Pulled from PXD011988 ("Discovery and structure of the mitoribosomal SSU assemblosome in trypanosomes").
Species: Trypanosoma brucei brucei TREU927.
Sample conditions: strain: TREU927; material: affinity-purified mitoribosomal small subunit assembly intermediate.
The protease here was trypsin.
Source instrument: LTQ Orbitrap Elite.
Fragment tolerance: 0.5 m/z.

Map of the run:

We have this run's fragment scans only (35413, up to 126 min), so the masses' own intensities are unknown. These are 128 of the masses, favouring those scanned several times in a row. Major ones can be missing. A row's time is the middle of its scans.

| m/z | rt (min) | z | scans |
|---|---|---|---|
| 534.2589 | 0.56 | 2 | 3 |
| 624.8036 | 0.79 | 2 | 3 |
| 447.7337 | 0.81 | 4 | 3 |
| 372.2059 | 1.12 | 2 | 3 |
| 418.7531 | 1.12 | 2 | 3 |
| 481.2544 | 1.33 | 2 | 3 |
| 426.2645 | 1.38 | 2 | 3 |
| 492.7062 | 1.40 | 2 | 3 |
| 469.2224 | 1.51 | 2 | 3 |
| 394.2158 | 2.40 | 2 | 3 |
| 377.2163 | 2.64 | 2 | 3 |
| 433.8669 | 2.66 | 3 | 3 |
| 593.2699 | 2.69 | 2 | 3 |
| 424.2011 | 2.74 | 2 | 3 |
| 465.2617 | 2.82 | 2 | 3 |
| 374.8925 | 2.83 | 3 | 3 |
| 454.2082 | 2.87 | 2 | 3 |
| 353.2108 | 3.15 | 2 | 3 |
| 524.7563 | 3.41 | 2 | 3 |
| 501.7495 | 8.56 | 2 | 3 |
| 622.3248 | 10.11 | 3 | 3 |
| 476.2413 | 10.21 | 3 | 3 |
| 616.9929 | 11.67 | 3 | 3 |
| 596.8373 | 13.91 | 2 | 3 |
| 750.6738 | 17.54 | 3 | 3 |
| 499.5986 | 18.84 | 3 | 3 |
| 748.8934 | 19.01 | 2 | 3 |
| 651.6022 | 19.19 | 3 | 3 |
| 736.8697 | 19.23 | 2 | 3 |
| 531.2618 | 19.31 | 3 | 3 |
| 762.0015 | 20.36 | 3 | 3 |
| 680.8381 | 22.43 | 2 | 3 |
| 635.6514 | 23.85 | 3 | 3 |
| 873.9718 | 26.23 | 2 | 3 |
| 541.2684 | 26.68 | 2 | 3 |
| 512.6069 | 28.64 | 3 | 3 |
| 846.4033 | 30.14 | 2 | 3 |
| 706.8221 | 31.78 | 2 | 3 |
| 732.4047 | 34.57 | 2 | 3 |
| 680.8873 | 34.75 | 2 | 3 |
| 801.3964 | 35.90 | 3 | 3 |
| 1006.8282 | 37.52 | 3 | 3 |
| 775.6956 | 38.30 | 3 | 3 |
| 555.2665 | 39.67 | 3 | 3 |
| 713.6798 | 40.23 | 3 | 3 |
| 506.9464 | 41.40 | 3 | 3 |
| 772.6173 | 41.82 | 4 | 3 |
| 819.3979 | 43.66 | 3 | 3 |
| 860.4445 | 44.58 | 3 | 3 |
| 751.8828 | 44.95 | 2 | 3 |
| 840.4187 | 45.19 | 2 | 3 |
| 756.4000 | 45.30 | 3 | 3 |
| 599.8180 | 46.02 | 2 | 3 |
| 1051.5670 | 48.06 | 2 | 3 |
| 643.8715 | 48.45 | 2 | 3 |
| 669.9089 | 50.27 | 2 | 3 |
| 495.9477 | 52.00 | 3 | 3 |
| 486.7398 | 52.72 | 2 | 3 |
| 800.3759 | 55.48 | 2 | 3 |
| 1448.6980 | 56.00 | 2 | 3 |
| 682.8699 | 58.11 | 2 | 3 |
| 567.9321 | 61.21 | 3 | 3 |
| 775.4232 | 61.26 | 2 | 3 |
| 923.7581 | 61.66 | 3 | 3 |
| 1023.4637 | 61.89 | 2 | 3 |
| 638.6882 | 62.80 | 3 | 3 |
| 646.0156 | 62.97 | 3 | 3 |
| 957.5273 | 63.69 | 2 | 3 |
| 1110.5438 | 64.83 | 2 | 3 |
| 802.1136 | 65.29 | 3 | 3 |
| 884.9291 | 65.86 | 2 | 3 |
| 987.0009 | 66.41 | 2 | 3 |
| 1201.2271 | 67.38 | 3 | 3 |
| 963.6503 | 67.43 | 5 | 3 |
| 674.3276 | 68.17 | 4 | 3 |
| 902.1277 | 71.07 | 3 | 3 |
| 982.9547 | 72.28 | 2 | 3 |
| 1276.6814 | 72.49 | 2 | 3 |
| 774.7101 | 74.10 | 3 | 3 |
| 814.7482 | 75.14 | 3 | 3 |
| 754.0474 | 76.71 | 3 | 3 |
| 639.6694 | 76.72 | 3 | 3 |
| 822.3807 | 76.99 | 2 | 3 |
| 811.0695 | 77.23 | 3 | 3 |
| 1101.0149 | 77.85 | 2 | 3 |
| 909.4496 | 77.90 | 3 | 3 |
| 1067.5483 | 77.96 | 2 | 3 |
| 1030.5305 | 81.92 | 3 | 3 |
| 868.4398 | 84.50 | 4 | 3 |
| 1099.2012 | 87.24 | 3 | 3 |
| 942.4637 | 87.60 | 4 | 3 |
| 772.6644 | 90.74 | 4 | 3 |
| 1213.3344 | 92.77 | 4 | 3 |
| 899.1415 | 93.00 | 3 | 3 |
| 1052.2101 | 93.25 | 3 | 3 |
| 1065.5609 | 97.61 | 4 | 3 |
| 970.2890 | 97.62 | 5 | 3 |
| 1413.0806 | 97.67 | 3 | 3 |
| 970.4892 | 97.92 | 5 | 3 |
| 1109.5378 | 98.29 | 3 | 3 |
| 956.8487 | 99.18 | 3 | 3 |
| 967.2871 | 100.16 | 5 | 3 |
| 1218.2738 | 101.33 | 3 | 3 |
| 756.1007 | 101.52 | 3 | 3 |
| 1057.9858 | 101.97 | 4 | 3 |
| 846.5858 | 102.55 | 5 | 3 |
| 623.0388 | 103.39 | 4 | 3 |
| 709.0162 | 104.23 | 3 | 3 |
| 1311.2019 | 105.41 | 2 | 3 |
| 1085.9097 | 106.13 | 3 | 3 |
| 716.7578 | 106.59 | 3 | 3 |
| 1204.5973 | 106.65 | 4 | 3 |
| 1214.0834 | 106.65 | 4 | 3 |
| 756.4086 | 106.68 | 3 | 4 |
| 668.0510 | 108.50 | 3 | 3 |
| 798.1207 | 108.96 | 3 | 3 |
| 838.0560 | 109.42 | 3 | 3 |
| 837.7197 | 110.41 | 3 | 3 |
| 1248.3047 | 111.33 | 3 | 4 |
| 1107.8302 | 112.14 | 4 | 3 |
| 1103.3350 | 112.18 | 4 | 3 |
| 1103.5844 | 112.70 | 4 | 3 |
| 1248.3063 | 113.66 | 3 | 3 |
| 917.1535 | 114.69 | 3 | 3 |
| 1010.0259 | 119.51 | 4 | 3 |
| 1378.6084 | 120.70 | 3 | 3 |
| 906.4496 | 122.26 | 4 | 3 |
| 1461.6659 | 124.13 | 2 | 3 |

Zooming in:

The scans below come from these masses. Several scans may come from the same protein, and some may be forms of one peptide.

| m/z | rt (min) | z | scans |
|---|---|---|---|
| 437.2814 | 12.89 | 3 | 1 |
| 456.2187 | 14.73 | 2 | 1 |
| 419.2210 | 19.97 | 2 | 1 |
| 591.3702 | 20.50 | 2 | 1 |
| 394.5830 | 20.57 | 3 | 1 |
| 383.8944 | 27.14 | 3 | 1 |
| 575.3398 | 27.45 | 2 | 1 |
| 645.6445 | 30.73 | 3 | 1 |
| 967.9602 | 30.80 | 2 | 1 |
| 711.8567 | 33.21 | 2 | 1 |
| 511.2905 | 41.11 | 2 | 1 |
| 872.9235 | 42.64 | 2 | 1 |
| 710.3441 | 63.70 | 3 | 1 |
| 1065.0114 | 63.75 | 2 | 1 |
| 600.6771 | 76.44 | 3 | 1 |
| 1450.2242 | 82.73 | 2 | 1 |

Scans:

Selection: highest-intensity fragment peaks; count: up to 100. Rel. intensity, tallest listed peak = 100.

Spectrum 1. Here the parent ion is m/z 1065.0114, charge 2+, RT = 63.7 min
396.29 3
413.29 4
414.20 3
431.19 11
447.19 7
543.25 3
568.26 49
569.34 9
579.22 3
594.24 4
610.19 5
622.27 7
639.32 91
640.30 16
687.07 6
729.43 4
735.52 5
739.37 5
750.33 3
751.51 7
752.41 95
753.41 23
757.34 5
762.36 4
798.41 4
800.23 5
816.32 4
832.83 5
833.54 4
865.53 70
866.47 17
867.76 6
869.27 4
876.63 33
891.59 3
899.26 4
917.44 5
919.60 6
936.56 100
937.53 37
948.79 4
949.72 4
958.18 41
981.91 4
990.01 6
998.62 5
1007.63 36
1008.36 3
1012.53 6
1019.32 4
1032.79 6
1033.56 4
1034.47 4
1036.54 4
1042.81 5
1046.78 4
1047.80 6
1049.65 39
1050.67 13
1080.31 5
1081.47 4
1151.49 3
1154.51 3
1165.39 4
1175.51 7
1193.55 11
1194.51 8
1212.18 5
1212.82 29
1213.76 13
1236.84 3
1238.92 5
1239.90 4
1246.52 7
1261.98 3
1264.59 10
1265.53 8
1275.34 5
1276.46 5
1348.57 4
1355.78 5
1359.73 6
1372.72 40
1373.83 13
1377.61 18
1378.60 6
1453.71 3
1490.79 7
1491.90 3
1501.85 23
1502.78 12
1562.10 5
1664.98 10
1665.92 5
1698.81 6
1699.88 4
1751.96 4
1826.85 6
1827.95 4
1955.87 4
Assignments: [(936.56, "y8"), (752.41, "y6"), (639.32, "y5"), (865.53, "y7"), (568.26, "y4"), (958.18, "y15++"), (1372.72, "y11"), (1049.65, "y9"), (937.53, "y8 M+1"), (1007.63, "y16++"), (876.63, "y14++"), (1212.82, "y10"), (753.41, "y6 M+1"), (1501.85, "y12"), (1377.61, "b11"), (866.47, "y7 M+1"), (640.30, "y5 M+1"), (1373.83, "y11 M+1"), (1213.76, "y10 M+1"), (1050.67, "y9 M+1"), (1502.78, "y12 M+1"), (431.19, "y3"), (1193.55, "b9"), (1264.59, "b10"), (1664.98, "y13"), (569.34, "y4 M+1"), (1265.53, "b10 M+1"), (1194.51, "b9 M+1"), (1175.51, "b9-H2O"), (622.27, "y5-NH3"), (751.51, "y12++"), (1246.52, "b10-H2O"), (1490.79, "b12"), (447.19, "b4-H2O"), (1378.60, "b11 M+1"), (919.60, "y8-NH3"), (1698.81, "b14"), (1826.85, "b15"), (1080.31, "b8"), (757.34, "b6"), (739.37, "b6-H2O"), (917.44, "b7"), (1665.92, "y13 M+1"), (610.19, "b5-H2O"), (1355.78, "y11-NH3"), (1081.47, "b8 M+1"), (1751.96, "y14"), (1699.88, "b14 M+1"), (1827.95, "b15 M+1"), (899.26, "b7-H2O"), (413.29, "y3-H2O"), (729.43, "a6"), (1491.90, "b12 M+1")]
Call: DVYSYEC[Carbamidomethyl]YIALLAHQQR, almost certain

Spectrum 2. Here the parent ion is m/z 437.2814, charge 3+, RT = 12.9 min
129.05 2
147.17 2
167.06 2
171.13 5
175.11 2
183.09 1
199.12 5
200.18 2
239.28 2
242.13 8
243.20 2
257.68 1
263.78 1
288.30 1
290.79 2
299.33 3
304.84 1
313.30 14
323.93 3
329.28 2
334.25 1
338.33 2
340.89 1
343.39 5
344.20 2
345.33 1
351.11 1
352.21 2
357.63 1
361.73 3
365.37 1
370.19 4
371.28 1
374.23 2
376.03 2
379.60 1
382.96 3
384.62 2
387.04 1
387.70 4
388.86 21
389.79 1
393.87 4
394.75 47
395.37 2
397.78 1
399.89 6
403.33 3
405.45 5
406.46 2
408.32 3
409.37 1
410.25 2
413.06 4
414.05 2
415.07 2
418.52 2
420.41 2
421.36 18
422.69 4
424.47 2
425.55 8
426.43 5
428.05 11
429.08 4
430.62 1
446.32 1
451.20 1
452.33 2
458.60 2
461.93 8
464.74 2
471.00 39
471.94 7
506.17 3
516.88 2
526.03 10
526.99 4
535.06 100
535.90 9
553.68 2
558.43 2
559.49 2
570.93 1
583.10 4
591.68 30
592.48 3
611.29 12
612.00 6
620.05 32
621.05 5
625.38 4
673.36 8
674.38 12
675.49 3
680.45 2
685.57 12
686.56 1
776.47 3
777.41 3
Assignments: [(535.06, "y9++"), (394.75, "y10+++"), (471.00, "y8++"), (620.05, "y11++"), (591.68, "y10++"), (388.86, "b11+++ or y10-H2O+++"), (421.36, "y7++"), (313.30, "b6++"), (685.57, "y6"), (611.29, "y11-H2O++ or y11-NH3++"), (526.03, "y9-H2O++"), (242.13, "b3"), (461.93, "b9++ or y8-H2O++"), (343.39, "y6++"), (625.38, "b6"), (361.73, "b7++"), (352.21, "b4-H2O"), (686.56, "y6 M+1")]
Call: AGIQVRPSLLKK, almost certain

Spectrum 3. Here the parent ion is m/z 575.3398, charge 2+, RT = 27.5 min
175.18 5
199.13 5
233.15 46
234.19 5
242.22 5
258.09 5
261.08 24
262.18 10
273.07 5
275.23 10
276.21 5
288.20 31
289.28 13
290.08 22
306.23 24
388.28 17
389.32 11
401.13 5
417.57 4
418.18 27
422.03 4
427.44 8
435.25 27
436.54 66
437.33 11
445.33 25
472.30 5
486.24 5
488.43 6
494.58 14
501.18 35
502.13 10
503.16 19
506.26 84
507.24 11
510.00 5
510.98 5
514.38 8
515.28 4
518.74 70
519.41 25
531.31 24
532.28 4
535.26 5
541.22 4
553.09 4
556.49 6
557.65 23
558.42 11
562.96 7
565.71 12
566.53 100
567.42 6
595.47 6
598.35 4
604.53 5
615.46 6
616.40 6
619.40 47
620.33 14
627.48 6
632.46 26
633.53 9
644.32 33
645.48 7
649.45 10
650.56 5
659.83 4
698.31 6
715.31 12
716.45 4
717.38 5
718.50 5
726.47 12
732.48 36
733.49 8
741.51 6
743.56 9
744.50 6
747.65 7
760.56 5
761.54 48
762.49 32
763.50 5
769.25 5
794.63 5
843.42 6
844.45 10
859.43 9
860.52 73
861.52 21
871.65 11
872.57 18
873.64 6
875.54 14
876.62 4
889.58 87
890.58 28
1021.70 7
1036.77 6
Assignments: [(566.53, "parent-H2O++"), (889.58, "y7"), (518.74, "y8++"), (761.54, "y6"), (233.15, "a2"), (890.58, "y7 M+1"), (632.46, "y5"), (445.33, "y7++"), (261.08, "b2"), (872.57, "y7-NH3"), (388.28, "y3"), (875.54, "b7"), (389.32, "b3"), (275.23, "y2"), (649.45, "b5"), (633.53, "y5 M+1"), (615.46, "y5-NH3"), (873.64, "y7-NH3 M+1"), (650.56, "b5 M+1"), (876.62, "b7 M+1")]
Call: LFQEMILKK, almost certain

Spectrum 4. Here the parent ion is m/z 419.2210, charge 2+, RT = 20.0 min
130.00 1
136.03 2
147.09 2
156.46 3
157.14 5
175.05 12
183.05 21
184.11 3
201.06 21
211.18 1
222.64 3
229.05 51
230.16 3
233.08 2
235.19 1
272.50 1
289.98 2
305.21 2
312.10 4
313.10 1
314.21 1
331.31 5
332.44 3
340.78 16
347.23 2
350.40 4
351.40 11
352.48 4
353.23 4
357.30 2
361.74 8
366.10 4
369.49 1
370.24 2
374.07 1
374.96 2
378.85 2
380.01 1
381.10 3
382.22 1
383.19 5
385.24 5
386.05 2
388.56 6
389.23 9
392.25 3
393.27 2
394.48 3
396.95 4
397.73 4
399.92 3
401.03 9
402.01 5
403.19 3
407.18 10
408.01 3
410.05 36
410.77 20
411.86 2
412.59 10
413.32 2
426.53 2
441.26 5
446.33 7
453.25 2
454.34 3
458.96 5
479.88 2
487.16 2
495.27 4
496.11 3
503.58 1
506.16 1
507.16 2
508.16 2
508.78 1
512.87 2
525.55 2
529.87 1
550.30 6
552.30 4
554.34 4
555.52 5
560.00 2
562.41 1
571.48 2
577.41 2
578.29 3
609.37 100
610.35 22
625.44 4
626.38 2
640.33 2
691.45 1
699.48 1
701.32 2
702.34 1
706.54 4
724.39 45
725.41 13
Assignments: [(609.37, "y5"), (229.05, "b2"), (724.39, "y6"), (410.05, "parent-H2O++"), (610.35, "y5 M+1"), (201.06, "a2"), (725.41, "y6 M+1"), (446.33, "y4"), (331.31, "y3"), (578.29, "b5"), (392.25, "b3"), (507.16, "b4")]
Call: IDYDALK, almost certain

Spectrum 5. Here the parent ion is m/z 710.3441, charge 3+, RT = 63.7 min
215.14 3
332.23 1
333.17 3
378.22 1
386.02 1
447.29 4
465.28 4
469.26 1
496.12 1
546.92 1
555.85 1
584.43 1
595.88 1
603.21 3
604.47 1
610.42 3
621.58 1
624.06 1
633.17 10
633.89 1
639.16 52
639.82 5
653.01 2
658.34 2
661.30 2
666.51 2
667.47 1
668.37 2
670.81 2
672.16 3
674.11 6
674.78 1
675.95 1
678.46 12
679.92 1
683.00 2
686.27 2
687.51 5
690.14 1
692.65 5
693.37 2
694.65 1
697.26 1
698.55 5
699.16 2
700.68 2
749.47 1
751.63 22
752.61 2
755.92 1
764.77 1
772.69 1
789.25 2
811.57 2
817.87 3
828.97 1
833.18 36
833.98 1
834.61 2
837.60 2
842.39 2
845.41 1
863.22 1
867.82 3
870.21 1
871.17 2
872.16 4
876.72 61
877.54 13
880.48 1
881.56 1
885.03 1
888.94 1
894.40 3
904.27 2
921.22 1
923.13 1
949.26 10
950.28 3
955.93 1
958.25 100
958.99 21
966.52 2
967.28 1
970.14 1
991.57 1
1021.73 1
The same neutral mass as scan 1, in a different charge state and at about the same time. Shared peaks include that scan's y12++, y14++ and y15++.
Assignments: [(958.25, "y15++"), (876.72, "y14++"), (639.16, "y5 or y15+++"), (833.18, "y13++"), (751.63, "y12++"), (949.26, "y15-H2O++"), (633.17, "b10++ or y15-H2O+++"), (447.29, "b4-H2O"), (465.28, "b4"), (215.14, "b2"), (610.42, "b5-H2O")]
Call: DVYSYEC[Carbamidomethyl]YIALLAHQQR, highly likely

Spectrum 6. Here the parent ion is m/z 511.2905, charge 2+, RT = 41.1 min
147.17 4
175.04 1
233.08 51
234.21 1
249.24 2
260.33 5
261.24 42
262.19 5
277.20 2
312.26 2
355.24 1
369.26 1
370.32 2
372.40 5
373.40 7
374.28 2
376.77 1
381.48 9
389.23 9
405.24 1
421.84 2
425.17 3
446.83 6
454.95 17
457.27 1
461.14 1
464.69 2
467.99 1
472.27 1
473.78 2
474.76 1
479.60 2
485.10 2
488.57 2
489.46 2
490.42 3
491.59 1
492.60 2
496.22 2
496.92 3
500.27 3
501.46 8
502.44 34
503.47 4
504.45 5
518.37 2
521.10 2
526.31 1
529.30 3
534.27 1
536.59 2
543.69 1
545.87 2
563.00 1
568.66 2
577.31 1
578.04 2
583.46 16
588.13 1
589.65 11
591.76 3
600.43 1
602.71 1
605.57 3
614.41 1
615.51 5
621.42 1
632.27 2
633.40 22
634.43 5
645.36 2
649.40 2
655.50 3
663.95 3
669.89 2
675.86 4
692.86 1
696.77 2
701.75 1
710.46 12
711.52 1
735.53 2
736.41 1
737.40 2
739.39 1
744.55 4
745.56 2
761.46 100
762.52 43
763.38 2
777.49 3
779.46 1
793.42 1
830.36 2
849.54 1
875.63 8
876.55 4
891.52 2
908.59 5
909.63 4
Relative to scan 3, this peptide measures about 128.10 Da lighter. The peaks in common include that scan's b2, b3, b5 and b7. Moved by the same mass: scan 3's y2 to 147.17 (y1 here), y3 to 260.33 (y2 here), y5 to 504.45 (y4 here), y6 to 633.40 (y5 here), y7 to 761.46 (y6 here).
Assignments: [(761.46, "y6"), (233.08, "a2"), (261.24, "b2"), (502.44, "parent-H2O++"), (633.40, "y5"), (454.95, "y7++"), (381.48, "y6++"), (389.23, "b3"), (875.63, "b7"), (373.40, "y3"), (634.43, "y5 M+1"), (504.45, "y4"), (615.51, "y5-H2O"), (260.33, "y2"), (908.59, "y7"), (876.55, "b7 M+1"), (147.17, "y1"), (500.27, "b4-H2O"), (649.40, "b5")]
Call: LFQEMILK, almost certain

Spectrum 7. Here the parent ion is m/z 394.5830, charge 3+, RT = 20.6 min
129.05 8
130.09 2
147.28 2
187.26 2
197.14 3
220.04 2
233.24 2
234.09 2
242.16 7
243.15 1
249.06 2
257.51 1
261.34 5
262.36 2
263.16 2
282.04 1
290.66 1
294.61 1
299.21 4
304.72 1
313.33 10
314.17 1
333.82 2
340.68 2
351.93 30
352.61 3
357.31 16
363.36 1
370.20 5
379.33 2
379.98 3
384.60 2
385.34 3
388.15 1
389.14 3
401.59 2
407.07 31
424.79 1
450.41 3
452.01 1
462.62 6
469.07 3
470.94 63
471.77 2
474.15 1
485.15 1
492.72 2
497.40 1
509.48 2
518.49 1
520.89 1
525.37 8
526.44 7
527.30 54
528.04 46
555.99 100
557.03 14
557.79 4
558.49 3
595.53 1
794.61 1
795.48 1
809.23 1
Relative to scan 2, this peptide measures about 128.10 Da lighter. The peaks in common include scan 2's b6++. Shifted by that mass, divided by the ion's charge: that scan's y7++ to 357.31 (y6++ here), y8++ to 407.07 (y7++ here), y9++ to 470.94 (y8++ here), y10++ to 527.30 (y9++ here), y10+++ to 351.93 (y9+++ here).
Assignments: [(555.99, "y10++"), (470.94, "y8++"), (527.30, "y9++"), (407.07, "y7++"), (351.93, "y9+++"), (357.31, "y6++"), (313.33, "b6++"), (370.20, "b4"), (469.07, "b5")]
Call: AGIQVRPSLLK, almost certain

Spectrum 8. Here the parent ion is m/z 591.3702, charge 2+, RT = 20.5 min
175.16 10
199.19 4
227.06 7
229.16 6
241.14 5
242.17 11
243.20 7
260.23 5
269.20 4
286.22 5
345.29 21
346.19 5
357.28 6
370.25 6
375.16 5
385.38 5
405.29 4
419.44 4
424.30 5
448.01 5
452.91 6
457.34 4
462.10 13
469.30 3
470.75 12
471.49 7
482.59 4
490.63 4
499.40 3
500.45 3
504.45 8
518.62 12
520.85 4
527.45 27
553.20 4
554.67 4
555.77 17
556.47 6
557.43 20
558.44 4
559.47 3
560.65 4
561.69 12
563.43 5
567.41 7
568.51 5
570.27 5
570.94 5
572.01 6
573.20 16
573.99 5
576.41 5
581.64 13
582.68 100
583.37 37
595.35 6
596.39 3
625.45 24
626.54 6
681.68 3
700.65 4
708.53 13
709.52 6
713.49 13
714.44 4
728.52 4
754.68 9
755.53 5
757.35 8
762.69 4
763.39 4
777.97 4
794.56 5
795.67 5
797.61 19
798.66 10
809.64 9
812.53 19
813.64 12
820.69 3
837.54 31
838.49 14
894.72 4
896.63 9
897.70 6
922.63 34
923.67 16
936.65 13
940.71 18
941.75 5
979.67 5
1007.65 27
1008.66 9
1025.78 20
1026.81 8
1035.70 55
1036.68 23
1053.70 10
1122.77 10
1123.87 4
Same neutral mass as scan 7, in a different charge state and at about the same time. Shared peaks include scan 7's b4, b5 and y9++.
Assignments: [(582.68, "parent-H2O++"), (1035.70, "b10"), (922.63, "b9"), (527.45, "y9++"), (1007.65, "a10"), (625.45, "b6"), (557.43, "y5"), (812.53, "y7"), (940.71, "y8"), (462.10, "y8-H2O++ or b9++"), (713.49, "y6"), (518.62, "b10++ or y9-H2O++"), (813.64, "y7 M+1"), (242.17, "b3"), (1053.70, "y9"), (809.64, "b8"), (626.54, "b6 M+1"), (370.25, "b4"), (941.75, "y8 M+1"), (794.56, "y7-H2O"), (260.23, "y2"), (714.44, "y6 M+1"), (558.44, "y5 M+1"), (469.30, "b5")]
Call: AGIQVRPSLLK, almost certain

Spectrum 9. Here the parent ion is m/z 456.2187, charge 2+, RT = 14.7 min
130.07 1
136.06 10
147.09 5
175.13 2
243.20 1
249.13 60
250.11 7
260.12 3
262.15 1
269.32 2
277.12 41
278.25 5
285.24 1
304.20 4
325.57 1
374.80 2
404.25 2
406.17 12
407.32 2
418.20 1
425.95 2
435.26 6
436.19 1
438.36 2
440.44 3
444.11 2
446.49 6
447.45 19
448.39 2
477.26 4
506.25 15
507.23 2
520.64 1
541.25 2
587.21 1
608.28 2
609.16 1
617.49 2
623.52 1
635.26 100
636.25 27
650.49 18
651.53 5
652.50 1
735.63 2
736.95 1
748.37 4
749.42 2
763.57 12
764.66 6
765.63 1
Assignments: [(635.26, "y5"), (249.13, "a2"), (277.12, "b2"), (636.25, "y5 M+1"), (447.45, "parent-H2O++"), (506.25, "y4"), (406.17, "b3"), (435.26, "y3"), (477.26, "b4"), (748.37, "y6"), (304.20, "y2"), (260.12, "b2-NH3"), (407.32, "b3 M+1"), (507.23, "y4 M+1"), (175.13, "y1"), (608.28, "b5"), (749.42, "y6 M+1"), (436.19, "y3 M+1"), (609.16, "b5 M+1")]
Call: YLEAMER, almost certain

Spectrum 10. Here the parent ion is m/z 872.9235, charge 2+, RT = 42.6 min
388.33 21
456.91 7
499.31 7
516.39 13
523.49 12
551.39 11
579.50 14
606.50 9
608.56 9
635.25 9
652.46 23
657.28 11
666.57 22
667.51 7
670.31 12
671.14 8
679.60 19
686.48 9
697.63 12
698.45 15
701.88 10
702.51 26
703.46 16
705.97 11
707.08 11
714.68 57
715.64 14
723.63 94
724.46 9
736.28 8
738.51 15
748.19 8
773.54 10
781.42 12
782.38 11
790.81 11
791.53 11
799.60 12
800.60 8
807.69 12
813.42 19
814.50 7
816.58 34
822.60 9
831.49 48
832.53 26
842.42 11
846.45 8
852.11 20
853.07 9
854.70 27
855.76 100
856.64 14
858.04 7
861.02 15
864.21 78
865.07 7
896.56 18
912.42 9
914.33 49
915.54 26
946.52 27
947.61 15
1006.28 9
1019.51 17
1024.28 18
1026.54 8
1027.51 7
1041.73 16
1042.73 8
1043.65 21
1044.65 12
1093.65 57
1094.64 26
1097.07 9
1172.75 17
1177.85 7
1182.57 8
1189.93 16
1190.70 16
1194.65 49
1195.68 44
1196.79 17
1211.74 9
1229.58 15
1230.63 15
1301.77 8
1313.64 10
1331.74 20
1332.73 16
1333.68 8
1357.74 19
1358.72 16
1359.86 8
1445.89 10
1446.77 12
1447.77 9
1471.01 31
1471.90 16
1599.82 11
Assignments: [(723.63, "y11++"), (864.21, "parent-H2O++"), (1093.65, "y8"), (714.68, "y11-H2O++"), (1194.65, "y9"), (831.49, "y6"), (1195.68, "y9 M+1"), (816.58, "y12++"), (946.52, "y7"), (702.51, "y5"), (832.53, "y6 M+1"), (1094.64, "y8 M+1"), (652.46, "b5"), (666.57, "y10++"), (388.33, "y3"), (1043.65, "b8"), (1331.74, "y10"), (1357.74, "b10"), (896.56, "b7-H2O"), (1332.73, "y10 M+1"), (1358.72, "b10 M+1"), (1229.58, "b9"), (947.61, "y7 M+1"), (516.39, "y4"), (781.42, "b6-H2O"), (1044.65, "b8 M+1"), (799.60, "b6"), (551.39, "b4"), (1445.89, "y11"), (1026.54, "b8-NH3"), (499.31, "y4-NH3")]
Call: IWNHTFDEWQLQK, almost certain

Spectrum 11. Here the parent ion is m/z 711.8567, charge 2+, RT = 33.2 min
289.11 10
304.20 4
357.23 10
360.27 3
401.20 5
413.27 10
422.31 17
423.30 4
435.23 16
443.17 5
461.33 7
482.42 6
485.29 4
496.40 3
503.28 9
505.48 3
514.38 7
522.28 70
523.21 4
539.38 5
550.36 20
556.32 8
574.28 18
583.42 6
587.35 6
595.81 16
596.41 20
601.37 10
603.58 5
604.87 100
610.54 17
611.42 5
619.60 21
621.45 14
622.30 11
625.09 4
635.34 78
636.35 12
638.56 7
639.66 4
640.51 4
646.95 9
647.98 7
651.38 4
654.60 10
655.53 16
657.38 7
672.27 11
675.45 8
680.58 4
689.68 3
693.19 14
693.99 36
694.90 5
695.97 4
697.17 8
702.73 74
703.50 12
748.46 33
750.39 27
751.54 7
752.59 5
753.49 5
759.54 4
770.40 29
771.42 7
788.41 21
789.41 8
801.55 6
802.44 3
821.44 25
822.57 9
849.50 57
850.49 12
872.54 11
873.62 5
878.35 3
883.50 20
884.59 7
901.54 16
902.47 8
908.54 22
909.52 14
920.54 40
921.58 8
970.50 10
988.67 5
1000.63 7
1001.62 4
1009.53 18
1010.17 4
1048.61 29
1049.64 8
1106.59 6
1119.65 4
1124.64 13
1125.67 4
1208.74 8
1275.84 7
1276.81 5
Assignments: [(604.87, "y10++"), (635.34, "y5"), (702.73, "parent-H2O++"), (522.28, "y4"), (849.50, "y7"), (920.54, "y8"), (748.46, "y6"), (770.40, "b7-H2O"), (1048.61, "y9"), (788.41, "b7"), (883.50, "b8-H2O"), (574.28, "b5"), (435.23, "y3"), (901.54, "b8"), (655.53, "y11++"), (636.35, "y5 M+1"), (850.49, "y7 M+1"), (970.50, "b9-H2O"), (357.23, "b3-H2O"), (503.28, "b4"), (675.45, "b6"), (1049.64, "y9 M+1"), (921.58, "y8 M+1"), (1208.74, "y10"), (556.32, "b5-H2O"), (789.41, "b7 M+1"), (657.38, "b6-H2O"), (988.67, "b9"), (304.20, "y2"), (485.29, "b4-H2O"), (1119.65, "b10"), (523.21, "y4 M+1")]
Call: LTC[Carbamidomethyl]QATILSMER, almost certain

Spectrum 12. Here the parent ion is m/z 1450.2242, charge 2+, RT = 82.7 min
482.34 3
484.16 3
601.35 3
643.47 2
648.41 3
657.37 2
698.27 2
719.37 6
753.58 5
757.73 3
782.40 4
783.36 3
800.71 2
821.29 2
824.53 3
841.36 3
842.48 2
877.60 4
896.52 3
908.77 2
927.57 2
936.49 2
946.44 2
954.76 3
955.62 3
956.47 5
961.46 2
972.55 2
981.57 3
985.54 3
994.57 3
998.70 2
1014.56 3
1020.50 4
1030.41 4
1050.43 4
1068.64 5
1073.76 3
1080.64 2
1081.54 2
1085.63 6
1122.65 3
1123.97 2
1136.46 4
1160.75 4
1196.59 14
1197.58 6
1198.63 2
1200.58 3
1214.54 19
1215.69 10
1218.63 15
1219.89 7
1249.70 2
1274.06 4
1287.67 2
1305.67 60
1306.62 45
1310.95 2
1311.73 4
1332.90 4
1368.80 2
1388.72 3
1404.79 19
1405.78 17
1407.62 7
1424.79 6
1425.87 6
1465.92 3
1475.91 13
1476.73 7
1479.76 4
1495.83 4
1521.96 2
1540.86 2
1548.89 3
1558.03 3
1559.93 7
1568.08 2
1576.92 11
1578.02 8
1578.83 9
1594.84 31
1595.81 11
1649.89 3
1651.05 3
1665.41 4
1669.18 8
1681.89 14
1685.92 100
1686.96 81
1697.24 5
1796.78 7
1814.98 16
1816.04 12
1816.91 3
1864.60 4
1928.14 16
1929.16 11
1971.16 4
Assignments: [(1685.92, "y15"), (1686.96, "y15 M+1"), (1305.67, "y11"), (1306.62, "y11 M+1"), (1594.84, "b16"), (1404.79, "y12"), (1214.54, "b12"), (1405.78, "y12 M+1"), (1814.98, "y16"), (1928.14, "y17"), (1218.63, "y10"), (1681.89, "b17"), (1196.59, "b12-H2O"), (1475.91, "y13"), (1816.04, "y16 M+1"), (1595.81, "b16 M+1"), (1929.16, "y17 M+1"), (1576.92, "b16-H2O"), (1215.69, "b12 M+1"), (1578.02, "b16-H2O M+1"), (1476.73, "y13 M+1"), (1407.62, "b14-NH3"), (1424.79, "b14"), (719.37, "y5"), (1085.63, "b11"), (1425.87, "b14 M+1"), (1068.64, "b11-NH3"), (1495.83, "b15"), (1020.50, "y8"), (1311.73, "b13"), (601.35, "b6"), (841.36, "b9-H2O"), (1200.58, "y10-H2O"), (648.41, "y4"), (1287.67, "y11-H2O"), (972.55, "b10")]
Call: ADVDAEGNSILEPLAVSPTSTLAWWEK, almost certain

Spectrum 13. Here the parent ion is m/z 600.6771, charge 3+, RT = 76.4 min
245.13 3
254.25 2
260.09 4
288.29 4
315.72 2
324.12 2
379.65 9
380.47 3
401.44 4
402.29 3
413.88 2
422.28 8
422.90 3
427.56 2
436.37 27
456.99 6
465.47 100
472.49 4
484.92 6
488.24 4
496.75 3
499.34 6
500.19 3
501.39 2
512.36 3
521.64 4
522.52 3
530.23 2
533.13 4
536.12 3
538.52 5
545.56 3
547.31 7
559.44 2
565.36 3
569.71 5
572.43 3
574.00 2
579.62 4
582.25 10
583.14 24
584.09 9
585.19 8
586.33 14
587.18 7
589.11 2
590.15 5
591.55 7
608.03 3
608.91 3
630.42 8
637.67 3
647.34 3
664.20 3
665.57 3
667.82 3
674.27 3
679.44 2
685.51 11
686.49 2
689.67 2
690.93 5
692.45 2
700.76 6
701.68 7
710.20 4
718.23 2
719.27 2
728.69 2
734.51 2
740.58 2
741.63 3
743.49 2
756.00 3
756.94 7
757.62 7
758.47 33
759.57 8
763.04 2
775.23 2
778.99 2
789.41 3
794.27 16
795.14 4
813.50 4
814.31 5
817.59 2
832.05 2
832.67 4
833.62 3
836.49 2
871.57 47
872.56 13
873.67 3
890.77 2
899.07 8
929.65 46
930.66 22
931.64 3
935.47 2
Assignments: [(465.47, "y8++"), (871.57, "b7"), (929.65, "y8"), (758.47, "b6"), (436.37, "b7++"), (930.66, "y8 M+1"), (794.27, "y13++"), (586.33, "y5 or y10++"), (872.56, "b7 M+1"), (685.51, "y6"), (379.65, "b6++"), (630.42, "b5"), (759.57, "b6 M+1"), (499.34, "b4"), (832.67, "y7"), (288.29, "y2"), (472.49, "y4"), (401.44, "y3"), (833.62, "y7 M+1"), (686.49, "y6 M+1")]
Call: RGWVMQLPFVNALLR, almost certain

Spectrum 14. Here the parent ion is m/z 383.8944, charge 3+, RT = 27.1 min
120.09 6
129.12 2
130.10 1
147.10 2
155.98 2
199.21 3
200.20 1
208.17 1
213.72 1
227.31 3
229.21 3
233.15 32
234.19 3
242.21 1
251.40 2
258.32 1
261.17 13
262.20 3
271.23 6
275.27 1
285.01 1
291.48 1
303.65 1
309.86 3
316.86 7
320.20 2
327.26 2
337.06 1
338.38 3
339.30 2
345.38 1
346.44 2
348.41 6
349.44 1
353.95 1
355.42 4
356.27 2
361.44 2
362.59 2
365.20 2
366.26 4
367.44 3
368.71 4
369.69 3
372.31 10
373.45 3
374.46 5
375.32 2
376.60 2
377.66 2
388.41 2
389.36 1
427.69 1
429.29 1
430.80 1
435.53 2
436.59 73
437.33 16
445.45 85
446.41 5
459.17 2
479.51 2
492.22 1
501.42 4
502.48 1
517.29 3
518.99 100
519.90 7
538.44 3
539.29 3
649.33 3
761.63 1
Same neutral mass as scan 3, at another charge and at about the same time. Recurring here: that scan's b2, b5, y3, y7++ and y8++.
Assignments: [(518.99, "y8++"), (445.45, "y7++"), (233.15, "a2"), (261.17, "b2"), (372.31, "b3-NH3 or y6-H2O++"), (120.09, "imm(F)"), (501.42, "y4"), (649.33, "b5"), (388.41, "y3"), (502.48, "y4 M+1")]
Call: LFQEMILKK, almost certain

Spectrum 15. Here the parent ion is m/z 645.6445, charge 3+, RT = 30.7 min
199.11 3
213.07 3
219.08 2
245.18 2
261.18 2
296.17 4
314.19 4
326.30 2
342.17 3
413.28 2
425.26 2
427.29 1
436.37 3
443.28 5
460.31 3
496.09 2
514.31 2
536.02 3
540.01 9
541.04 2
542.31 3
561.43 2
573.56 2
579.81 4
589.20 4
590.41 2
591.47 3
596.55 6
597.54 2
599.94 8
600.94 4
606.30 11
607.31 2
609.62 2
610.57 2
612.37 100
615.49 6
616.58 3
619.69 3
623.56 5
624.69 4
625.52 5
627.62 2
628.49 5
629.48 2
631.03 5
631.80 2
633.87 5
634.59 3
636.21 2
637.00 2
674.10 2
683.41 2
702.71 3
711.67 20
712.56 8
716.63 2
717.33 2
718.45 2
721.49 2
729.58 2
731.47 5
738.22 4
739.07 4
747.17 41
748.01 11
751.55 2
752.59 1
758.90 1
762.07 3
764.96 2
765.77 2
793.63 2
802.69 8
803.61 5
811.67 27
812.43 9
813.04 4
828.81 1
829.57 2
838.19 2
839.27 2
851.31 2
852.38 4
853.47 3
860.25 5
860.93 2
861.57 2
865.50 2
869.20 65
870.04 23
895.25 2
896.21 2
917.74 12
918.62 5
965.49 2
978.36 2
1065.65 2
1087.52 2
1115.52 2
Assignments: [(612.37, "y16+++"), (869.20, "y15++"), (747.17, "y13++"), (811.67, "y14++"), (711.67, "y12++"), (917.74, "y16++"), (606.30, "y16-H2O+++ or y16-NH3+++"), (540.01, "y9++"), (596.55, "y10++"), (589.20, "y5"), (296.17, "b3-H2O"), (199.11, "b2"), (460.31, "y4"), (514.31, "b5")]
Call: TPDEAETIGRFEEQANK, highly likely

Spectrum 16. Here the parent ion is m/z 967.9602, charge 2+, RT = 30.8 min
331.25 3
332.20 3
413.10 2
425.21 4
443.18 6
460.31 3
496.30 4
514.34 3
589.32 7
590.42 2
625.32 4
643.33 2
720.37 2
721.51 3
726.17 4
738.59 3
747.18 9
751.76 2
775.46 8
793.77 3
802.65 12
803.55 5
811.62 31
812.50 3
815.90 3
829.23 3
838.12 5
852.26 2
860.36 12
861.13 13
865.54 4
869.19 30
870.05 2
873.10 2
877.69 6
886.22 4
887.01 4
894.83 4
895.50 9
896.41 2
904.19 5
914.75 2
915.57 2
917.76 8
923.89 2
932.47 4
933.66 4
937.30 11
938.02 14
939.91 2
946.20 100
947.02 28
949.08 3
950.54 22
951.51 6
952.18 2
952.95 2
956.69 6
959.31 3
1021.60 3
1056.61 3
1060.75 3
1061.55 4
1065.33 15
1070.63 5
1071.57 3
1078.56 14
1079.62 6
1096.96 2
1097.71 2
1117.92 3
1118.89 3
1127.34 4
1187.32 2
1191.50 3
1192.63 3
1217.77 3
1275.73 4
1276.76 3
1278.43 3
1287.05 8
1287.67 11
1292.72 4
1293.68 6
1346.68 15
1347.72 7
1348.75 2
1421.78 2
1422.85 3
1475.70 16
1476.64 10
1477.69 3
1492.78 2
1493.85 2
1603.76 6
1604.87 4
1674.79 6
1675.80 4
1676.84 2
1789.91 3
Same neutral mass as scan 15, at another charge and at about the same time. Shared peaks include scan 15's b5, y4, y5, y13++, y14++ and y15++.
Assignments: [(811.62, "y14++"), (869.19, "y15++"), (1475.70, "b13"), (1346.68, "b12"), (1078.56, "y9"), (802.65, "b14++ or y14-H2O++"), (1476.64, "b13 M+1"), (747.18, "y13++"), (1347.72, "b12 M+1"), (589.32, "y5"), (1674.79, "b15"), (1079.62, "y9 M+1"), (1070.63, "b10"), (726.17, "b7-H2O"), (625.32, "b6-H2O"), (1275.73, "y11-NH3"), (865.54, "y7"), (1675.80, "b15 M+1"), (496.30, "b5-H2O"), (1061.55, "y9-NH3"), (425.21, "b4-H2O"), (1292.72, "y11"), (1021.60, "y8"), (460.31, "y4"), (1217.77, "b11"), (1191.50, "y10"), (514.34, "b5"), (1071.57, "b10 M+1"), (1276.76, "y11-NH3 M+1"), (1493.85, "y13 M+1"), (643.33, "b6"), (1492.78, "y13"), (590.42, "y5 M+1"), (1421.78, "y12")]
Call: TPDEAETIGRFEEQANK, almost certain

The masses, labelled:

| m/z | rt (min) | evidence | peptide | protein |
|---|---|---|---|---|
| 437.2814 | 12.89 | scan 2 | AGIQVRPSLLKK | PROP1-like PPR domain-containing protein (Q4GYS4) |
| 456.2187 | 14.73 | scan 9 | YLEAMER | PROP1-like PPR domain-containing protein (Q4GYS4) |
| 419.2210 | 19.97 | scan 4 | IDYDALK | PROP1-like PPR domain-containing protein (Q4GYS4) |
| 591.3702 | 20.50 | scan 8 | AGIQVRPSLLK | PROP1-like PPR domain-containing protein (Q4GYS4) |
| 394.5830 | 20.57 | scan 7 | AGIQVRPSLLK | PROP1-like PPR domain-containing protein (Q4GYS4) |
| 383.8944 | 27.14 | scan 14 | LFQEMILKK | PROP1-like PPR domain-containing protein (Q4GYS4) |
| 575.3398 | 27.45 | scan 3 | LFQEMILKK | PROP1-like PPR domain-containing protein (Q4GYS4) |
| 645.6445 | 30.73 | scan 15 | TPDEAETIGRFEEQANK | PROP1-like PPR domain-containing protein (Q4GYS4) |
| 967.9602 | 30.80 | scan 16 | TPDEAETIGRFEEQANK | PROP1-like PPR domain-containing protein (Q4GYS4) |
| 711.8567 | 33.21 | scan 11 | LTC[Carbamidomethyl]QATILSMER | PROP1-like PPR domain-containing protein (Q4GYS4) |
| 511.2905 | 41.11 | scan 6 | LFQEMILK | PROP1-like PPR domain-containing protein (Q4GYS4) |
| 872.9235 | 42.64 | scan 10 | IWNHTFDEWQLQK | PROP1-like PPR domain-containing protein (Q4GYS4) |
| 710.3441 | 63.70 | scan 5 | DVYSYEC[Carbamidomethyl]YIALLAHQQR | PROP1-like PPR domain-containing protein (Q4GYS4) |
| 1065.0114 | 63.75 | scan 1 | DVYSYEC[Carbamidomethyl]YIALLAHQQR | PROP1-like PPR domain-containing protein (Q4GYS4) |
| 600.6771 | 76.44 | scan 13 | RGWVMQLPFVNALLR | PROP1-like PPR domain-containing protein (Q4GYS4) |
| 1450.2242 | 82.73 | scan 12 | ADVDAEGNSILEPLAVSPTSTLAWWEK | PROP1-like PPR domain-containing protein (Q4GYS4) |

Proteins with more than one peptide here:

- Scans 1, 2, 3, 4, 5, 6, 7, 8, 9, 10, 11, 12, 13, 14, 15 and 16: 12 peptides of PROP1-like PPR domain-containing protein (TB927.1.2990, Q4GYS4). These scans cover residues 442-448, 475-548, 555-563, 594-612 and 663-689 of its 1024 residues.